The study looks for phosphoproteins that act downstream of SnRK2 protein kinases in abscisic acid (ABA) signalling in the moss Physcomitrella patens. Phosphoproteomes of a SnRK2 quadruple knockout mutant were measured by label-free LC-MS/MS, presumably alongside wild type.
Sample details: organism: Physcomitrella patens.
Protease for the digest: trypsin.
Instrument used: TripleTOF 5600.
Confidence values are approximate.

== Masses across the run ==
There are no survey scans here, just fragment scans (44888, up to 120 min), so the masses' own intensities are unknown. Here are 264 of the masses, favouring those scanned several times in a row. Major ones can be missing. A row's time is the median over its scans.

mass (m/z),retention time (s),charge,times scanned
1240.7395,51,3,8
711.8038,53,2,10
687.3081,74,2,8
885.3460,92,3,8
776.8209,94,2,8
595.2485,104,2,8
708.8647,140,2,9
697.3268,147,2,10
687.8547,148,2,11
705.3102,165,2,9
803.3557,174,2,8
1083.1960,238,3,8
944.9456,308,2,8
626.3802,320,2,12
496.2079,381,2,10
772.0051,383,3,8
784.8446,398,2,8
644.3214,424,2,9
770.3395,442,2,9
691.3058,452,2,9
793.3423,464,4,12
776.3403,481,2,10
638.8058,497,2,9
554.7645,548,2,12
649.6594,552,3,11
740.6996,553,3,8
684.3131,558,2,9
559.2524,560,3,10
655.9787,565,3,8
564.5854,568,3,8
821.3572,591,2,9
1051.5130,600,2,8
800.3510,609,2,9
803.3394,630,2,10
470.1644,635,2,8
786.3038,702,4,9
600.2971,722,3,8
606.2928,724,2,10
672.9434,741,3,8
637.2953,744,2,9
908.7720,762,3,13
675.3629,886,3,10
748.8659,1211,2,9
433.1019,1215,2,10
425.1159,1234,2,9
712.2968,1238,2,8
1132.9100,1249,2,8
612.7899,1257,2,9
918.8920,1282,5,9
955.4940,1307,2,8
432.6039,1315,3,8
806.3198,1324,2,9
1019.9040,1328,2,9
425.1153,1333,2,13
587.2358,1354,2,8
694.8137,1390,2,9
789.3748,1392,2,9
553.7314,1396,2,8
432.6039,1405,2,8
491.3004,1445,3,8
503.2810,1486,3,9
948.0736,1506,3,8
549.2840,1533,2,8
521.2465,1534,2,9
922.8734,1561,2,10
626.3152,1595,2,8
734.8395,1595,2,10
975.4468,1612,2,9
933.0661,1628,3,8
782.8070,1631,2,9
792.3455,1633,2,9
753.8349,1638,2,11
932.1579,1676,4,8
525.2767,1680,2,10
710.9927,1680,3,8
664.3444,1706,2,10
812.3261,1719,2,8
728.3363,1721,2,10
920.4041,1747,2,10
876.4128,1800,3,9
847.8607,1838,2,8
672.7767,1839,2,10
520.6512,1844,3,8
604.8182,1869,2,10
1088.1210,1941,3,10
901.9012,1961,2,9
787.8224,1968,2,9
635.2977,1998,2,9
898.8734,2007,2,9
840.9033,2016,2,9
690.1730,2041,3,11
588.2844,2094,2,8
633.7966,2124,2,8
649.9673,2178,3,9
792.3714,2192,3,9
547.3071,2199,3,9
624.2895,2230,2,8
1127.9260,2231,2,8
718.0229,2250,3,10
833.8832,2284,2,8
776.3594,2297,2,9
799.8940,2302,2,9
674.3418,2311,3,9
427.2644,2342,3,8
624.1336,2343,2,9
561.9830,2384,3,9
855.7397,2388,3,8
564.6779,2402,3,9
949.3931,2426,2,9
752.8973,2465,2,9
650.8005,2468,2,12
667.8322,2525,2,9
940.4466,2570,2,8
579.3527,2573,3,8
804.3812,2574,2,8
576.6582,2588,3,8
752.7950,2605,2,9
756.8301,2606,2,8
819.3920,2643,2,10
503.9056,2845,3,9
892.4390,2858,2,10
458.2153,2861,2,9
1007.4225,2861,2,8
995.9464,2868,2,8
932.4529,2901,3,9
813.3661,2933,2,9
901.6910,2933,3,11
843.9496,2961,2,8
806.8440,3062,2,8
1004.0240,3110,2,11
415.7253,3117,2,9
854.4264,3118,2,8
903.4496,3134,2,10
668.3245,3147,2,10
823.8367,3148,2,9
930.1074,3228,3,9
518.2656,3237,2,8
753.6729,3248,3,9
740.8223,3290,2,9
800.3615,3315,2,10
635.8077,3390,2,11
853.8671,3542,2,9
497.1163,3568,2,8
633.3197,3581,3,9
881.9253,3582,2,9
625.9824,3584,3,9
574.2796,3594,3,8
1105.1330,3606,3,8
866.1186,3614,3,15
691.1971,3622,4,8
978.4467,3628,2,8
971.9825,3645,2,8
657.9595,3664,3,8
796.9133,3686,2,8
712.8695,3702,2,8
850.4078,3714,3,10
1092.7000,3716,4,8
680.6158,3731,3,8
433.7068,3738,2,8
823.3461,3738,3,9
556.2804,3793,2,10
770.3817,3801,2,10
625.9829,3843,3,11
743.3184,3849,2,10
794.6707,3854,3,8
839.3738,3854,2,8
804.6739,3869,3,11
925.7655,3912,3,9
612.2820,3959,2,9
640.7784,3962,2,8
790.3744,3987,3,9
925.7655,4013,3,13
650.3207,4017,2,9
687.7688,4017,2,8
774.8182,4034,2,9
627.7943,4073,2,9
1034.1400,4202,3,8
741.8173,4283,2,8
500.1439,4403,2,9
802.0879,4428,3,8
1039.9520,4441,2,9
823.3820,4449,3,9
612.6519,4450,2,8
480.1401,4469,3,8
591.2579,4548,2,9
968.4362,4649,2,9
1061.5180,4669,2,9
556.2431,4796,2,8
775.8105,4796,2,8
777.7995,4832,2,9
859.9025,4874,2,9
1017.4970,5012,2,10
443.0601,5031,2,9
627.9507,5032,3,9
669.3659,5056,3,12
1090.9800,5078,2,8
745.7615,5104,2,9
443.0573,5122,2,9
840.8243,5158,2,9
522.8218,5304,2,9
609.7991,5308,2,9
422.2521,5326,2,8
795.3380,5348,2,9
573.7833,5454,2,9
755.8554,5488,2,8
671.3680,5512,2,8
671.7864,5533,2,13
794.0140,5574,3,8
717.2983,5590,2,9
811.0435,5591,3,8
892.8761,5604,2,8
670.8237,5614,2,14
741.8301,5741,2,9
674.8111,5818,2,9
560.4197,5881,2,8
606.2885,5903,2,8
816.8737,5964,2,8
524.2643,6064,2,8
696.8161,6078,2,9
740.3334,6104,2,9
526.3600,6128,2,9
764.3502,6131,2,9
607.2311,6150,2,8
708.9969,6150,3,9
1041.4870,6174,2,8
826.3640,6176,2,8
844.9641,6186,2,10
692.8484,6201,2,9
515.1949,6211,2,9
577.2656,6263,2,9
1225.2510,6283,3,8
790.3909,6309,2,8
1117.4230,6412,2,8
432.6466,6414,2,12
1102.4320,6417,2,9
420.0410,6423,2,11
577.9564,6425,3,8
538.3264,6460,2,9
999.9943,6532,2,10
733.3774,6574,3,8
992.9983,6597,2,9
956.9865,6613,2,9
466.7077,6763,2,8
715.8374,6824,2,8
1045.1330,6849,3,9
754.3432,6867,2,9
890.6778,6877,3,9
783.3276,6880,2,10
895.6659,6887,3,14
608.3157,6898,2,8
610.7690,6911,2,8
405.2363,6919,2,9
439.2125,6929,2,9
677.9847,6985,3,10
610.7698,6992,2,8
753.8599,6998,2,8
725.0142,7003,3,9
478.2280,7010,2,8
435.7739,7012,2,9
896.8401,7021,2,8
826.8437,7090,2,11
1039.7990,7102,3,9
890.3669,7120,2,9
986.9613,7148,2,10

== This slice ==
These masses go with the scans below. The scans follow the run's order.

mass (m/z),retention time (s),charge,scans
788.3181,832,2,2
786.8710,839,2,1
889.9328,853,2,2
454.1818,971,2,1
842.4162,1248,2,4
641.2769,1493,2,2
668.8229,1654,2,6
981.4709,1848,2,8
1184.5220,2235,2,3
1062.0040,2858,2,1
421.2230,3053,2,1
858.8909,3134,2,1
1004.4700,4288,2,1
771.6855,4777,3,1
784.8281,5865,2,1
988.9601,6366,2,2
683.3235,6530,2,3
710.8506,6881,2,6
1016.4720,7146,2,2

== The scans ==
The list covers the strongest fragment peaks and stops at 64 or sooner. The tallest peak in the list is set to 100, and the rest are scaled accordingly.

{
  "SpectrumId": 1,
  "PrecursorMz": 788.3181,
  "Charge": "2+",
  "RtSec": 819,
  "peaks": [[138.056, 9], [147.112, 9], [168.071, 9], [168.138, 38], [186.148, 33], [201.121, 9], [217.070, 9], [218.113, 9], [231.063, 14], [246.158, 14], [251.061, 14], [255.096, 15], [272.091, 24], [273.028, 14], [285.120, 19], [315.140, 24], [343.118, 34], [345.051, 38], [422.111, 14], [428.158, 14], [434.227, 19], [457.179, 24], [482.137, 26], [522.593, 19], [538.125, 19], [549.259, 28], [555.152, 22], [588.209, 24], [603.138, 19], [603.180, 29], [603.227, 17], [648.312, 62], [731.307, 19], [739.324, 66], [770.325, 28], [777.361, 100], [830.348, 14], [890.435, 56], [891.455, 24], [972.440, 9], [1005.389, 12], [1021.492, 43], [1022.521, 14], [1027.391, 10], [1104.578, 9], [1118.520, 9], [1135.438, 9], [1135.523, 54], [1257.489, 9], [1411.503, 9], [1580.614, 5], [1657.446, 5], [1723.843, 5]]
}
Leading candidate: S[+79.9663]DSANMLEVDDATK, 0.70; alternatively SDS[+79.9663]ANMLEVDDATK, 0.30
Too few site-determining ions to place the modification firmly.
Peak identities under the best match:
ion	m/z
y1	147.11
y4	434.23
y5	549.26
y6	648.31
y7	777.36
y8	890.44
y9	1021.49
y10	1135.52
b5	555.15
b9	1027.39
y10-NH3	1118.52
b3-H3PO4	272.09
b4-H3PO4	343.12
b5-NH3	538.13
b6-H3PO4	588.21
b8-H3PO4	830.35
b13-H2O	1411.50
parent-H3PO4++	739.32
internal DD	231.06

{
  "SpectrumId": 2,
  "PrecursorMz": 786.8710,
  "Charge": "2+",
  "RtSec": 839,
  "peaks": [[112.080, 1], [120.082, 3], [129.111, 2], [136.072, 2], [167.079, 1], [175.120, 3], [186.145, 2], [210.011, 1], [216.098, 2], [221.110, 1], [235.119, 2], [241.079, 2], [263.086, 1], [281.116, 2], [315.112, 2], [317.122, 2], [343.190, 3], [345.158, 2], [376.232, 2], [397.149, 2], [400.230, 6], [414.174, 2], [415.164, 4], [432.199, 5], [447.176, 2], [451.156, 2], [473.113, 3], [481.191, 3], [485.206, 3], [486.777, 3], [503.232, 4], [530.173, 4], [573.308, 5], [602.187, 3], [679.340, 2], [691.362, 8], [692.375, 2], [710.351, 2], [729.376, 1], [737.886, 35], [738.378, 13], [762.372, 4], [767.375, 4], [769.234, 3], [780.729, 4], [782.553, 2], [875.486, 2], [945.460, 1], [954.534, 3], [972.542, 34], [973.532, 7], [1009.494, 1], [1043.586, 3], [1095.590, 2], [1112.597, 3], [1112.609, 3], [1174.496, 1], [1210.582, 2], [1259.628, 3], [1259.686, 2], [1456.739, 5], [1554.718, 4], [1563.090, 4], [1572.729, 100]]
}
Leading candidate: NTFS[+79.9663]APLAGPHGPAR, 0.99
Peak identities:
ion	m/z
y1	175.12
y4	400.23
y7	691.36
y9	875.49
y10	972.54
y10++	486.78
y11	1043.59
y12	1210.58
y13++	679.34
b2	216.10
b4	530.17
y12-H3PO4	1112.60
y13-H3PO4	1259.69
b3-H2O	345.16
b4-H3PO4	432.20
b5-H3PO4	503.23
parent-H3PO4++	737.89
immonium F	120.08

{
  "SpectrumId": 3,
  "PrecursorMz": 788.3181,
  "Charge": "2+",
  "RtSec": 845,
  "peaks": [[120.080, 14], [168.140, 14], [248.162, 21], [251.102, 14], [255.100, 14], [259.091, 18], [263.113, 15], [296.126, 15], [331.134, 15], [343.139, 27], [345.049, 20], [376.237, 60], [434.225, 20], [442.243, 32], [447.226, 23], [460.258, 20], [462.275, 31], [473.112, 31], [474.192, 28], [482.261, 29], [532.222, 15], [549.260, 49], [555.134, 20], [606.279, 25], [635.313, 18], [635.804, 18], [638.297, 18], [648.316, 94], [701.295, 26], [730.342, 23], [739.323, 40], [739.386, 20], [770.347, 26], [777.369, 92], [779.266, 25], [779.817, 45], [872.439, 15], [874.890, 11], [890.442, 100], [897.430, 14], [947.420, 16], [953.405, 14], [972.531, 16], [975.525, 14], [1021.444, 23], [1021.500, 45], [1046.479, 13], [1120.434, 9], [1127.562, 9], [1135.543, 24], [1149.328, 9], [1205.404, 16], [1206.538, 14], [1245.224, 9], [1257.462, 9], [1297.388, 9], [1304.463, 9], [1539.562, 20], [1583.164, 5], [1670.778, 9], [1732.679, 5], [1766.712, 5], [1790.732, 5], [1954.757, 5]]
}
Leading candidate: SDS[+79.9663]ANMLEVDDATK, 0.60; alternatively S[+79.9663]DSANMLEVDDATK, 0.40
Too few site-determining ions to place the modification firmly.
Peak identities under the best match:
ion	m/z
y2	248.16
y4	434.23
y5	549.26
y6	648.32
y7	777.37
y8	890.44
y9	1021.50
y10	1135.54
b5	555.13
b11	1257.46
y5-NH3	532.22
y8-H2O	872.44
y12-H3PO4++	638.30
b7-H3PO4	701.30
parent-H3PO4++	739.32
parent-NH3++	779.82

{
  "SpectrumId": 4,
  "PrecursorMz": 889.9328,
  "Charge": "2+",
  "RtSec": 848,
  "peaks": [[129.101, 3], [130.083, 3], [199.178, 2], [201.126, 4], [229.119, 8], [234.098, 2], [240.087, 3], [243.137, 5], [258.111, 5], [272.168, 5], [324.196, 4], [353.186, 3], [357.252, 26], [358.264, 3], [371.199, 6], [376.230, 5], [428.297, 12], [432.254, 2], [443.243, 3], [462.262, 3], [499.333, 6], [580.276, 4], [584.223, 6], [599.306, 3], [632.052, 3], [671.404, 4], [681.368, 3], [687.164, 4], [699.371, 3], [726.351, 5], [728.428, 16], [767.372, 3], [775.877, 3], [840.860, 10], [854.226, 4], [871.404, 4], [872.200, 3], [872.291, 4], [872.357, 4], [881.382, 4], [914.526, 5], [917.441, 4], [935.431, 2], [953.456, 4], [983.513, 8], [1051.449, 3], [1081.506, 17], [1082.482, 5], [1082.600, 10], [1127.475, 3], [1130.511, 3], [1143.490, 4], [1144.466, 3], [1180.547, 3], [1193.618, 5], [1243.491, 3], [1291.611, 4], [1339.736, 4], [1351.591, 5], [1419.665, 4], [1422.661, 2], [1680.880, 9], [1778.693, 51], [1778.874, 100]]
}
Leading candidate: EVIEQVS[+79.9663]GEGTAAAPLK, 0.99
Peak identities:
ion	m/z
y3	357.25
y5	499.33
y7	671.40
y8	728.43
y11	1081.51
y12	1180.55
y15++	775.88
b2	229.12
b5	599.31
b9	1051.45
b13	1351.59
y1-H2O	129.10
y11-H3PO4	983.51
y12-H3PO4	1082.60
y13-NH3	1291.61
y14-H2O	1419.67
y15-NH3++	767.37
b3-H2O	324.20
b9-H3PO4	953.46
a2	201.13
parent	1778.87

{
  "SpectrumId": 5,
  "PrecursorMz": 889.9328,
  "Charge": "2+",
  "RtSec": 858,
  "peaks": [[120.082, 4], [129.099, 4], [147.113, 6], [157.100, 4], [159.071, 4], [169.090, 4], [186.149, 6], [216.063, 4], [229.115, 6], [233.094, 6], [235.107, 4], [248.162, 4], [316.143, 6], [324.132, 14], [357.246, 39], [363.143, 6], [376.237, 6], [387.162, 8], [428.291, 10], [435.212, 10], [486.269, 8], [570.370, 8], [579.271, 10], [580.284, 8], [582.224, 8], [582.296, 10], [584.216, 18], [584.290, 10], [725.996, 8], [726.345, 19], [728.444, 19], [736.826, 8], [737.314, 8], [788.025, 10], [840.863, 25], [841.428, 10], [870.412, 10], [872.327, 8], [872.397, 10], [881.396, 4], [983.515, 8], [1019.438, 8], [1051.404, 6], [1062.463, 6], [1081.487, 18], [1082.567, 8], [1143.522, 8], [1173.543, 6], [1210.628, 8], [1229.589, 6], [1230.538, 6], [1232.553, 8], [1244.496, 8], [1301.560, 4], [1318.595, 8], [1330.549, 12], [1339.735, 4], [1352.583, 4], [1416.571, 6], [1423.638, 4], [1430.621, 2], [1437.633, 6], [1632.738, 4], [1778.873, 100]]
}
Same precursor as scan 4 and at about the same time. Shared peaks include that scan's b2, y3, y8 and y11.
Leading candidate: EVIEQVS[+79.9663]GEGTAAAPLK, 0.80; alternatively EVIEQVSGEGT[+79.9663]AAAPLK, 0.20
Too few site-determining ions to place the modification firmly.
Peak identities under the best match:
ion	m/z
y1	147.11
y3	357.25
y4	428.29
y6	570.37
y8	728.44
y11	1081.49
b2	229.12
b16	1632.74
y11-H3PO4	983.52
y12-H3PO4	1082.57
y13-H3PO4	1210.63

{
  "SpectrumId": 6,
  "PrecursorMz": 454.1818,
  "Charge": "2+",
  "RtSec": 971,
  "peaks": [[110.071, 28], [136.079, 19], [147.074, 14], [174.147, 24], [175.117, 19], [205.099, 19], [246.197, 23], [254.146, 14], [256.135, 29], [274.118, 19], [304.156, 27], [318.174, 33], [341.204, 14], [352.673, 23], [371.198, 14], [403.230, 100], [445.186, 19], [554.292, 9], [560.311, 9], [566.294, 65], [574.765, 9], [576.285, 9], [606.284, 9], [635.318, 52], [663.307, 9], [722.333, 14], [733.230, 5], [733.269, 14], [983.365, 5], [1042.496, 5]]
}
Leading candidate: SSS[+79.9663]YVER, 0.90
Peak identities:
ion	m/z
y1	175.12
y2	304.16
y3	403.23
y4	566.29
y5	733.27
b6	733.23
y5-H3PO4	635.32
y6-H3PO4	722.33
a2	147.07

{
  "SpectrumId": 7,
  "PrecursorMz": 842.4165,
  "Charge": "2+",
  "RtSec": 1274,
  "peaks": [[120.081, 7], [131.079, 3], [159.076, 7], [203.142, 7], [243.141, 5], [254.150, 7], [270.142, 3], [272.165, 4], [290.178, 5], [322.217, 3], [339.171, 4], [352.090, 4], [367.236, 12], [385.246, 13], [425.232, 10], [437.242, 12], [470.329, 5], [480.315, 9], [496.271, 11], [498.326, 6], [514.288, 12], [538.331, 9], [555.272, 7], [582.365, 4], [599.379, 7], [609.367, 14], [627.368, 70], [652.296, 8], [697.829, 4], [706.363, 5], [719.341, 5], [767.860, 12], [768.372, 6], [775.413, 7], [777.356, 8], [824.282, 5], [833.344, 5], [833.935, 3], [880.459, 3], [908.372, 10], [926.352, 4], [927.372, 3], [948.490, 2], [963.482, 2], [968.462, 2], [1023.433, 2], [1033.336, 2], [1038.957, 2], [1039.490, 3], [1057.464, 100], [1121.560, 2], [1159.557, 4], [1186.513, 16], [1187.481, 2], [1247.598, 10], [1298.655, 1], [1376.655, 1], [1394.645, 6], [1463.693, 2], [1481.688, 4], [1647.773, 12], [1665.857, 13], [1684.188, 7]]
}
Leading candidate: LASILEPSS[+79.9663]PTAFSAL, 0.85; alternatively LASILEPSSPT[+79.9663]AFSAL, 0.05
Too few site-determining ions to place the modification firmly.
Peak identities under the best match:
ion	m/z
y2	203.14
y4	437.24
y7	706.36
y10	1057.46
y11	1186.51
b3	272.17
b4	385.25
b5	498.33
b6	627.37
b12	1247.60
b13	1394.65
b14	1481.69
y8-H3PO4	775.41
b3-H2O	254.15
b4-H2O	367.24
b5-H2O	480.32
b6-H2O	609.37
b13-H2O	1376.66
b14-H2O	1463.69
a6	599.38
internal AS	159.08
internal PSS[+79.9663]	352.09
immonium F	120.08

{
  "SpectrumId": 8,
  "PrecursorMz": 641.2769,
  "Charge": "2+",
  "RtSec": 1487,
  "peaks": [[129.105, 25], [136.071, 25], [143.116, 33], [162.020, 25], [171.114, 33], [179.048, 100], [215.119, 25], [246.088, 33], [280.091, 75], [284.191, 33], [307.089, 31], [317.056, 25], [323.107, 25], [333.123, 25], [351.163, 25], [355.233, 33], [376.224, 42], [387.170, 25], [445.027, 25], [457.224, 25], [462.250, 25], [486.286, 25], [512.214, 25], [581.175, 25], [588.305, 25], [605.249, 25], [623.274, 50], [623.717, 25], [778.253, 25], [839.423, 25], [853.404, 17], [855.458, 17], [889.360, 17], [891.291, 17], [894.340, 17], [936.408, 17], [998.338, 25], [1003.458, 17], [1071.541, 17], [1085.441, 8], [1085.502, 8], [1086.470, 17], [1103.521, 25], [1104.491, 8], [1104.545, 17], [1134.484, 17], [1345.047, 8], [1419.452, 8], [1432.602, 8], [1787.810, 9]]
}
Leading candidate: GILAMDESNATC[+57.0215], 0.80
Peak identities:
ion	m/z
y1	179.05
y2	280.09
y9	998.34
b2	171.11
b4	355.23
b11	1103.52
y3-H2O	333.12
y7-H2O	778.25
b11-H2O	1085.50
b11-NH3	1086.47
a2	143.12

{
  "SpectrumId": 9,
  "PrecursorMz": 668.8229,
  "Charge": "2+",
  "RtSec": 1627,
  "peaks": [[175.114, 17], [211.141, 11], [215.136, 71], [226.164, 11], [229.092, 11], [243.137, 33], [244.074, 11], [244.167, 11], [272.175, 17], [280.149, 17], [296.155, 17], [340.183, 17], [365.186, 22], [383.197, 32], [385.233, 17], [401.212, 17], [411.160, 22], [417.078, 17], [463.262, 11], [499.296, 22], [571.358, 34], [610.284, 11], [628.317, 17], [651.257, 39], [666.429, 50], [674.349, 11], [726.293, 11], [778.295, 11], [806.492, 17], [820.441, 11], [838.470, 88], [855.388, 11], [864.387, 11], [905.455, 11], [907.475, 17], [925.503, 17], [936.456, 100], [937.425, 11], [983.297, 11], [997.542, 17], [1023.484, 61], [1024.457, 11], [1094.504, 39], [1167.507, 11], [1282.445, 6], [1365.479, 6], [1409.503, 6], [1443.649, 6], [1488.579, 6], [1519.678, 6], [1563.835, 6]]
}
Leading candidate: ELASPLESVS[+79.9663]PK, 0.90; alternatively ELASPLES[+79.9663]VSPK, 0.05
Too few site-determining ions to place the modification firmly.
Peak identities under the best match:
ion	m/z
y2	244.17
y3	411.16
y6	726.29
y8	936.46
y9	1023.48
y10	1094.50
b2	243.14
y5-H3PO4	499.30
y8-H3PO4	838.47
y9-H3PO4	925.50
y9-H3PO4++	463.26
b3-H2O	296.16
b4-H2O	383.20
a2	215.14

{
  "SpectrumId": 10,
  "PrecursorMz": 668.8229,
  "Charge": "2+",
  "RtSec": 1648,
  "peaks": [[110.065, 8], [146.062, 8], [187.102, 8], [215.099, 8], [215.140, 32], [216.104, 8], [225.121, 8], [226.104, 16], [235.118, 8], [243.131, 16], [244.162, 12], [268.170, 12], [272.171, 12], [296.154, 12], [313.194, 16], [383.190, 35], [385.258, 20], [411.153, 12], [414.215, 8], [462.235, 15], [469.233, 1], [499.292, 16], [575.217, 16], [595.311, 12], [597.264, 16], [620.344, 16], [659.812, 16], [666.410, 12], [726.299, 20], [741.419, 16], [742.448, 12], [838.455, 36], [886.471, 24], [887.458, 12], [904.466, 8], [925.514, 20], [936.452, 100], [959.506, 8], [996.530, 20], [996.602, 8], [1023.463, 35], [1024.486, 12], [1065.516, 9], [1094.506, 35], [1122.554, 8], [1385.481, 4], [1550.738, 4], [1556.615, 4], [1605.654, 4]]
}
The same precursor as scan 9 and at about the same time. The peaks in common include that scan's b2, y2, y3, y6, y8, y9 and y10.
Leading candidate: ELASPLESVS[+79.9663]PK, 0.95
Peak identities:
ion	m/z
y2	244.16
y3	411.15
y5	597.26
y6	726.30
y8	936.45
y9	1023.46
y10	1094.51
b2	243.13
y5-H3PO4	499.29
y7-H3PO4	741.42
y8-H3PO4	838.46
y10-H3PO4	996.53
b2-H2O	225.12
b3-H2O	296.15
b4-H2O	383.19
a2	215.14
parent-H2O++	659.81

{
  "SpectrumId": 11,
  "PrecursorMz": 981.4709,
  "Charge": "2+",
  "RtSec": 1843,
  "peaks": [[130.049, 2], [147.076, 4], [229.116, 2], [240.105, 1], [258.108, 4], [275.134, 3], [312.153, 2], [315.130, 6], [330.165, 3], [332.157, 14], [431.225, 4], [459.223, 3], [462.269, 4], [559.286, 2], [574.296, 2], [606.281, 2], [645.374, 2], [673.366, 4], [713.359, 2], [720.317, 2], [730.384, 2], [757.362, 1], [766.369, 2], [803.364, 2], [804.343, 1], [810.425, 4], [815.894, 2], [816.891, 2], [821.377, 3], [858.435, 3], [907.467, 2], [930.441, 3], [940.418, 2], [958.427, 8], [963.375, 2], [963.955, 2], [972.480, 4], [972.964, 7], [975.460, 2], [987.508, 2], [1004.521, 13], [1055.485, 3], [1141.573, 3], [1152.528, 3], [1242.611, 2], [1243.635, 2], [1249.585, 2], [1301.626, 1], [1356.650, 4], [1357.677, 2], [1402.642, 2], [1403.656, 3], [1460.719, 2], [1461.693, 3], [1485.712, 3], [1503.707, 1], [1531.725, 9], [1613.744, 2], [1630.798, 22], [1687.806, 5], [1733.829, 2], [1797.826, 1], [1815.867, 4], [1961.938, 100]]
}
Leading candidate: no confident match

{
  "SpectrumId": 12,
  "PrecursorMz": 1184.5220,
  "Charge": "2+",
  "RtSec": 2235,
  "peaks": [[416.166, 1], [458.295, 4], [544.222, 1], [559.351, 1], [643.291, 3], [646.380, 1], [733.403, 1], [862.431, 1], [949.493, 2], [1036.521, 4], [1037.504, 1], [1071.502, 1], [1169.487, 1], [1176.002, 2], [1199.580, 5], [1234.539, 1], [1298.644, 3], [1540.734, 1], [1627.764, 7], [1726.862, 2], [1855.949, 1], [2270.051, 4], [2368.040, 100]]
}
Leading candidate: S[+79.9663]QSMGAVSNQVYSSESSTPTLK, 0.65; alternatively SQS[+79.9663]MGAVSNQVYSSESSTPTLK, 0.35
Too few site-determining ions to place the modification firmly.
Peak identities under the best match:
ion	m/z
y4	458.30
y5	559.35
y6	646.38
y7	733.40
y9	949.49
y10	1036.52
y11	1199.58
y12	1298.64
y14	1540.73
y15	1627.76
y16	1726.86
b11	1169.49
b4-H3PO4	416.17
b6-H3PO4	544.22
b7-H3PO4	643.29
b11-H3PO4	1071.50
b12-H3PO4	1234.54
parent-NH3++	1176.00
parent	2368.04

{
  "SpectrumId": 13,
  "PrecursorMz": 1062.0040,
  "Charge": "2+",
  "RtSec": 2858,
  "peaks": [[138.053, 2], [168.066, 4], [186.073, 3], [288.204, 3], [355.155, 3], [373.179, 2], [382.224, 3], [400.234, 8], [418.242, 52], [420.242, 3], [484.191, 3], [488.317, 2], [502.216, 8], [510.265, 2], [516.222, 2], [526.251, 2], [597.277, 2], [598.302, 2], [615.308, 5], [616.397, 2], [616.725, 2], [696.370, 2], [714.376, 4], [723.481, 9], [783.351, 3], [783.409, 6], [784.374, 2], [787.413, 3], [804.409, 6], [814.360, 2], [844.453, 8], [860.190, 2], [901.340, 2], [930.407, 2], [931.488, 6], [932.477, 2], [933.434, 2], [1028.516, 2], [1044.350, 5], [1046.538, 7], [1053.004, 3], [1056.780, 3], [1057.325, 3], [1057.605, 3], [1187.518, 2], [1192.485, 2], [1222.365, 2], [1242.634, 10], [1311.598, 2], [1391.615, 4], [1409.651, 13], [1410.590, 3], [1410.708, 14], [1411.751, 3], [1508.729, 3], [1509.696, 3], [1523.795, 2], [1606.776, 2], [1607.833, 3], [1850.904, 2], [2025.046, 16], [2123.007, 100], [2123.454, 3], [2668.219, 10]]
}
Leading candidate: DASVEIVS[+79.9663]PVDSGGGGQTVLR, 0.99
Peak identities:
ion	m/z
y2	288.20
y4	488.32
y9	844.45
y10	931.49
y11	1046.54
y13	1242.63
y14	1409.65
y15	1508.73
b5	502.22
b6	615.31
b7	714.38
y11-H2O	1028.52
y14-H2O	1391.62
y15-H3PO4	1410.71
y16-H3PO4	1523.80
b4-H2O	355.16
b6-H2O	597.28
b7-H2O	696.37
b20-H3PO4	1850.90
parent-H2O++	1053.00
parent	2123.01

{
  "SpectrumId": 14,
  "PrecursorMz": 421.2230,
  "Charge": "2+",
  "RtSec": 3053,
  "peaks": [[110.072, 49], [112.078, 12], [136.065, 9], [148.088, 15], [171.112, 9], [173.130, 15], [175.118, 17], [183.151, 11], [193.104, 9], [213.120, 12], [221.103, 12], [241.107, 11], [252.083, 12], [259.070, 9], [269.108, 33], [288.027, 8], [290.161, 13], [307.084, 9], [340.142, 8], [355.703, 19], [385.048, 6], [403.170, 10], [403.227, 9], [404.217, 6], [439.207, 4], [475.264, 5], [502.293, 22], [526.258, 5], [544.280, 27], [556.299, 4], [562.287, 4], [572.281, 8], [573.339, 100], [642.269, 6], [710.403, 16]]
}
Leading candidate: MHAVLDR, 0.50; alternatively MHAVIDR, 0.50
The sequence fits with Ile and with Leu.
Peak identities under the best match:
ion	m/z
y1	175.12
y3	403.23
y4	502.29
y5	573.34
y6	710.40
y6++	355.70
b2	269.11
b3	340.14
b4	439.21
y5-NH3	556.30
a2	241.11
internal AV	171.11
immonium H	110.07

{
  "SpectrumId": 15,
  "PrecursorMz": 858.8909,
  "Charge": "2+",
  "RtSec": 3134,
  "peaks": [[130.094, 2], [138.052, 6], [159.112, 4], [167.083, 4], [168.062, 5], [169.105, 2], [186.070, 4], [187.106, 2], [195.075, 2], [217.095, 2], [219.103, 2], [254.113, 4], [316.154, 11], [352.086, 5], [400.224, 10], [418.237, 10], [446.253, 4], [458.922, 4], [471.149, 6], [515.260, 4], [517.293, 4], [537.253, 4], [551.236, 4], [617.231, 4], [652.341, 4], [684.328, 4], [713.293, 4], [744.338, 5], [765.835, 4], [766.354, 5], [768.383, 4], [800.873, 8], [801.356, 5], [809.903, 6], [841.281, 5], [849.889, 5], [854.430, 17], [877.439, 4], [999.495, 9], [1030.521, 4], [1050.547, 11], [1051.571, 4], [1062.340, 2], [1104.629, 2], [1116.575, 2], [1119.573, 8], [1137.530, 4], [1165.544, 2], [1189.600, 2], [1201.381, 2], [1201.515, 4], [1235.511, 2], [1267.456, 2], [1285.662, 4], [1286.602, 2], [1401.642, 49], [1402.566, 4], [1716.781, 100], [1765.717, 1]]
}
Leading candidate: SVEPSS[+79.9663]PVSSYADALK, 0.45
Peak identities:
ion	m/z
y4	446.25
y5	517.29
y8	854.43
y10	1050.55
y13	1401.64
y14++	765.84
b2	187.11
b3	316.15
y11-H3PO4	1119.57
y13-H3PO4++	652.34
a2	159.11
parent-H3PO4++	809.90
parent-H2O++	849.89

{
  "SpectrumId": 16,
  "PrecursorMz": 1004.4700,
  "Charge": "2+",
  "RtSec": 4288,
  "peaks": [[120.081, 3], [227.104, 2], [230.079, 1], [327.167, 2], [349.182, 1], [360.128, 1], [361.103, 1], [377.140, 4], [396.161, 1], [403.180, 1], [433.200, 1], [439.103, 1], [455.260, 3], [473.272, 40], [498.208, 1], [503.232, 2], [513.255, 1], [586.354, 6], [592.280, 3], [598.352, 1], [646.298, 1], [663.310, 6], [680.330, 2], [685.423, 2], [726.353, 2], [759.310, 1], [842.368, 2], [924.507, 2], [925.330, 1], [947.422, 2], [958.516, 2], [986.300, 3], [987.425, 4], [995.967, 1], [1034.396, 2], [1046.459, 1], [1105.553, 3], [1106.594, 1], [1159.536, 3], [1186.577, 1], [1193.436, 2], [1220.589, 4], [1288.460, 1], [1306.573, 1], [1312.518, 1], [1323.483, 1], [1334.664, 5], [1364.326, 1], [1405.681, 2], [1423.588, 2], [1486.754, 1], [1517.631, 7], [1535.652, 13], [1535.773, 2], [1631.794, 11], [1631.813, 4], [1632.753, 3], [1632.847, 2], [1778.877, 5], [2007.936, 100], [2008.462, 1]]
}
Leading candidate: NDFPEANDFGSEVIPGATK, 0.90
Peak identities:
ion	m/z
y5	473.27
y6	586.35
y7	685.42
y10	958.52
y13	1334.66
y14	1405.68
y16	1631.79
y17	1778.88
b2	230.08
b3	377.14
b14	1535.65
y5-H2O	455.26
b14-H2O	1517.63
parent-NH3++	995.97
parent	2007.94
internal PGAT	327.17
immonium F	120.08

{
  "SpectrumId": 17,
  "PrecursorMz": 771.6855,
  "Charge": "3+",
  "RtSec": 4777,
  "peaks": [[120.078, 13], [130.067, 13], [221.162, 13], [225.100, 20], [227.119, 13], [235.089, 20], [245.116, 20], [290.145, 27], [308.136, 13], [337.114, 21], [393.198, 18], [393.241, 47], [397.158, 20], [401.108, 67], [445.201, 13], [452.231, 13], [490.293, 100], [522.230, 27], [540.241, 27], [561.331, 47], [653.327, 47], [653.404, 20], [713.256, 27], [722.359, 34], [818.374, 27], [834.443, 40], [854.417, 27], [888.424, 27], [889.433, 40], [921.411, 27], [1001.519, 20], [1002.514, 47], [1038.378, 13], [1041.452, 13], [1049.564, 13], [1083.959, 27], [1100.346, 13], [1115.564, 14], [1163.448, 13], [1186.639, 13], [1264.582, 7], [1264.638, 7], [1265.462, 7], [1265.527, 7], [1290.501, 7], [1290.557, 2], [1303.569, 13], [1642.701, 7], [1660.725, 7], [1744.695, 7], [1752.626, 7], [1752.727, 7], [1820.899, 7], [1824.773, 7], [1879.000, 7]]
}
Leading candidate: HSDSIISNASC[+47.9847]TTNC[+57.0215]LAPFVK, 0.80
Peak identities:
ion	m/z
y4	490.29
y5	561.33
y7	834.44
y9	1049.56
y15	1660.73
b2	225.10
b5	540.24
b6	653.33
b8	854.42
b11	1163.45
b16	1752.73
b20++	1083.96
y15-H2O	1642.70
b5-H2O	522.23
b7-H2O	722.36
immonium F	120.08

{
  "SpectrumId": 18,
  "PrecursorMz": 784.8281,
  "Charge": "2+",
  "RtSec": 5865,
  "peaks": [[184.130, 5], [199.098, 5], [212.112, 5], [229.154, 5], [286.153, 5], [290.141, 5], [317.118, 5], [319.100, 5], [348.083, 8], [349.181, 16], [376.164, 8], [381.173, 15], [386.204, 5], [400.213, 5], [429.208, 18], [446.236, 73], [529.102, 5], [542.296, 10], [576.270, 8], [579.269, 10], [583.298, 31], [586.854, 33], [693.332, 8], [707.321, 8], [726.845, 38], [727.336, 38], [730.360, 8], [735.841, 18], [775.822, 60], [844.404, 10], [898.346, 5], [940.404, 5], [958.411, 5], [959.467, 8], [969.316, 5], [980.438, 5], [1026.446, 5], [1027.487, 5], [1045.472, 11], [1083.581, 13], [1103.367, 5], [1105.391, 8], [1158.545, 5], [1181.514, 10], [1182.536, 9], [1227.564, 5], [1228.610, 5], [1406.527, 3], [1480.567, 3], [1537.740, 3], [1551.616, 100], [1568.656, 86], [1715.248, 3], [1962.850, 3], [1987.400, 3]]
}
Leading candidate: QDS[+79.9663]LSNNFHPSSR, 0.98
Peak identities:
ion	m/z
y3	349.18
y4	446.24
y5	583.30
y6	730.36
y7	844.40
y9	1045.47
y10	1158.55
y4-NH3	429.21
y9-H2O	1027.49
y11-H3PO4	1227.56
b8-NH3	969.32
b9-H2O	1105.39
parent-H3PO4++	735.84
parent-H2O++	775.82

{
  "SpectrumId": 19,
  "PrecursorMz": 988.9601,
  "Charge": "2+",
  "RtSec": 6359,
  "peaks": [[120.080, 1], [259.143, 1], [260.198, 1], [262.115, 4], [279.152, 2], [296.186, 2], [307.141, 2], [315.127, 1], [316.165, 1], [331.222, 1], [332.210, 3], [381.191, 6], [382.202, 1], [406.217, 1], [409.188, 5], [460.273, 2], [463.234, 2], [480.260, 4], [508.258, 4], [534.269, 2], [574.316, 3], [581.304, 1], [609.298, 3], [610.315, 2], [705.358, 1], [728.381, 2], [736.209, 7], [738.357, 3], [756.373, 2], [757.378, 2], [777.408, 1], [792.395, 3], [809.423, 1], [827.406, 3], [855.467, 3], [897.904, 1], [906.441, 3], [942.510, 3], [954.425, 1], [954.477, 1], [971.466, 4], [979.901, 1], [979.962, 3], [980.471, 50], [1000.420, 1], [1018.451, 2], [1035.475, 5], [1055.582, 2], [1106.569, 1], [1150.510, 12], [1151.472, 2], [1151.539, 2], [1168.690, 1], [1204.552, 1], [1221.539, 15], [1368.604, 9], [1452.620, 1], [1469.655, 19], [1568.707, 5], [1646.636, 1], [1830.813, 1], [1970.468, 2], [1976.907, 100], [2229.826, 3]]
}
Leading candidate: GFGFVTFADENSMNEAIK, 0.99
Peak identities:
ion	m/z
y2	260.20
y4	460.27
y5	574.32
y6	705.36
y7	792.40
y8	906.44
y9	1035.48
y10	1150.51
y11	1221.54
y12	1368.60
y13	1469.66
y14	1568.71
b3	262.12
b4	409.19
b5	508.26
b6	609.30
b7	756.37
b8	827.41
b17	1830.81
y9-NH3	1018.45
y13-NH3	1452.62
b7-H2O	738.36
a4	381.19
a5	480.26
a6	581.30
parent-H2O++	979.96
parent	1976.91
internal NEA	315.13
immonium F	120.08

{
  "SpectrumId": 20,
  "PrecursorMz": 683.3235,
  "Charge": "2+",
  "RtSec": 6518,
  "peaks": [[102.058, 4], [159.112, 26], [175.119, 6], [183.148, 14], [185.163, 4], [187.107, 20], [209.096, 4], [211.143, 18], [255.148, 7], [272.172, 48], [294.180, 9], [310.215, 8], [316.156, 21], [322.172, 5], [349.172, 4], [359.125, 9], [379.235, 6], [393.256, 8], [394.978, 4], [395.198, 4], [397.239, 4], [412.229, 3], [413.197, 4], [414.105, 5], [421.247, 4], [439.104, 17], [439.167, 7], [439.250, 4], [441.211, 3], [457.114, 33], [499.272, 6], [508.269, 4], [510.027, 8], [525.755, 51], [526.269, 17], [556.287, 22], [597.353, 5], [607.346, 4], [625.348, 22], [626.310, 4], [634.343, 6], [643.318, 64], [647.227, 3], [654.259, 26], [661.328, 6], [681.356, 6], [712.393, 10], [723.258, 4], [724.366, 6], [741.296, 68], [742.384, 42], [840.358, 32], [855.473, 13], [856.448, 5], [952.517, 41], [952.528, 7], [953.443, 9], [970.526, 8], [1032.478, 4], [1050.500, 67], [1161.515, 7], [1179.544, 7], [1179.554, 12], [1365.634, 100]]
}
Leading candidate: SVEPLVSGSAS[+79.9663]PR, 0.99
Peak identities:
ion	m/z
y1	175.12
y2	272.17
y3	439.17
y6	654.26
y7	741.30
y8	840.36
y9	953.44
y10	1050.50
y10++	525.76
y11	1179.54
b2	187.11
b3	316.16
b4	413.20
b6	625.35
b7	712.39
b9	856.45
y2-NH3	255.15
y4-H3PO4	412.23
y6-H3PO4	556.29
y7-H3PO4	643.32
y8-H3PO4	742.38
y9-H3PO4	855.47
y10-H3PO4	952.52
y10-H2O	1032.48
y11-H2O	1161.52
b4-H2O	395.20
b5-H2O	508.27
b6-H2O	607.35
a2	159.11
parent-H3PO4++	634.34
parent	1365.63
internal PL-CO	183.15
internal PL	211.14

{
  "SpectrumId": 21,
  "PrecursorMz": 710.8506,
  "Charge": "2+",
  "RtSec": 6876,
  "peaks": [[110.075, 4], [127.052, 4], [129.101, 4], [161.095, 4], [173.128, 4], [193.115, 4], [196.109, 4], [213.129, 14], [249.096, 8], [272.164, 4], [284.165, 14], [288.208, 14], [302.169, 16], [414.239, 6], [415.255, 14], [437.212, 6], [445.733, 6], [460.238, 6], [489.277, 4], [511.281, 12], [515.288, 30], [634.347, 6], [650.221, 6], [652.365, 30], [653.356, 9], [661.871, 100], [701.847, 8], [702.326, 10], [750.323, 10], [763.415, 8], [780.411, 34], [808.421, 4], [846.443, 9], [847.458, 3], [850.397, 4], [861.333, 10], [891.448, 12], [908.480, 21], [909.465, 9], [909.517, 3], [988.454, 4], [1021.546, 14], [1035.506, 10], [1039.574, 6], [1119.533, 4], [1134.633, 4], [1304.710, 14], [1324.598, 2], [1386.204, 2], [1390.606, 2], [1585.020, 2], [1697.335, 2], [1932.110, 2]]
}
Leading candidate: TSILQQHTGS[+79.9663]LR, 0.98
Peak identities:
ion	m/z
y2	288.21
y6	750.32
y9	1119.53
b3	302.17
b4	415.26
b7	808.42
b8	909.47
y4-H3PO4	414.24
y5-H3PO4	515.29
y6-H3PO4	652.37
y7-H3PO4	780.41
y8-H3PO4	908.48
y8-H2O	988.45
y9-H3PO4	1021.55
y9-H3PO4++	511.28
y10-H3PO4	1134.63
b3-H2O	284.17
b6-H2O	653.36
b8-H2O	891.45
b10-H3PO4	1035.51
a2	161.10
parent-H3PO4++	661.87
parent-H2O++	701.85
parent-NH3++	702.33

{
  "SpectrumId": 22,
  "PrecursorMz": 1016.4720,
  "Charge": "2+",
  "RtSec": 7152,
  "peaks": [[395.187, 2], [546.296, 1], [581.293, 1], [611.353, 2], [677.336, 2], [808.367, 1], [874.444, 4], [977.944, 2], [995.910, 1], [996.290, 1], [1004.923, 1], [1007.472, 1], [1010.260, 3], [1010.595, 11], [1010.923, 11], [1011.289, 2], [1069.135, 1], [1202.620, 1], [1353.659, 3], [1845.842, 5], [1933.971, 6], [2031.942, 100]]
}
Leading candidate: WNENLKQKY[+79.9663]AMEELR, 0.90
Peak identities:
ion	m/z
y4	546.30
y5	677.34
y14	1845.84
b12++	808.37
parent-H2O++	1007.47
parent	2031.94

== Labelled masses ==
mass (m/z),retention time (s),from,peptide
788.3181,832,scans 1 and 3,S[+79.9663]DSANMLEVDDATK (site uncertain)
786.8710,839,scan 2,NTFS[+79.9663]APLAGPHGPAR
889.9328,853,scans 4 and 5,EVIEQVS[+79.9663]GEGTAAAPLK
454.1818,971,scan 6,SSS[+79.9663]YVER
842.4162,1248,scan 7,LASILEPSS[+79.9663]PTAFSAL (site uncertain)
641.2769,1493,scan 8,GILAMDESNATC[+57.0215] (uncertain)
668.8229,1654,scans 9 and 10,ELASPLESVS[+79.9663]PK
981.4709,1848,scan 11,no label
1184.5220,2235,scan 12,S[+79.9663]QSMGAVSNQVYSSESSTPTLK (site uncertain)
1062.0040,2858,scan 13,DASVEIVS[+79.9663]PVDSGGGGQTVLR
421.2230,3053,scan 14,MHAVLDR (I or L uncertain)
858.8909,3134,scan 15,SVEPSS[+79.9663]PVSSYADALK (only a guess)
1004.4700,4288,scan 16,NDFPEANDFGSEVIPGATK
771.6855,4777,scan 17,HSDSIISNASC[+47.9847]TTNC[+57.0215]LAPFVK (uncertain)
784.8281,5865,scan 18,QDS[+79.9663]LSNNFHPSSR
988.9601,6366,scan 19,GFGFVTFADENSMNEAIK
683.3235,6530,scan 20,SVEPLVSGSAS[+79.9663]PR
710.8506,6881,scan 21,TSILQQHTGS[+79.9663]LR
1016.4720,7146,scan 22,WNENLKQKY[+79.9663]AMEELR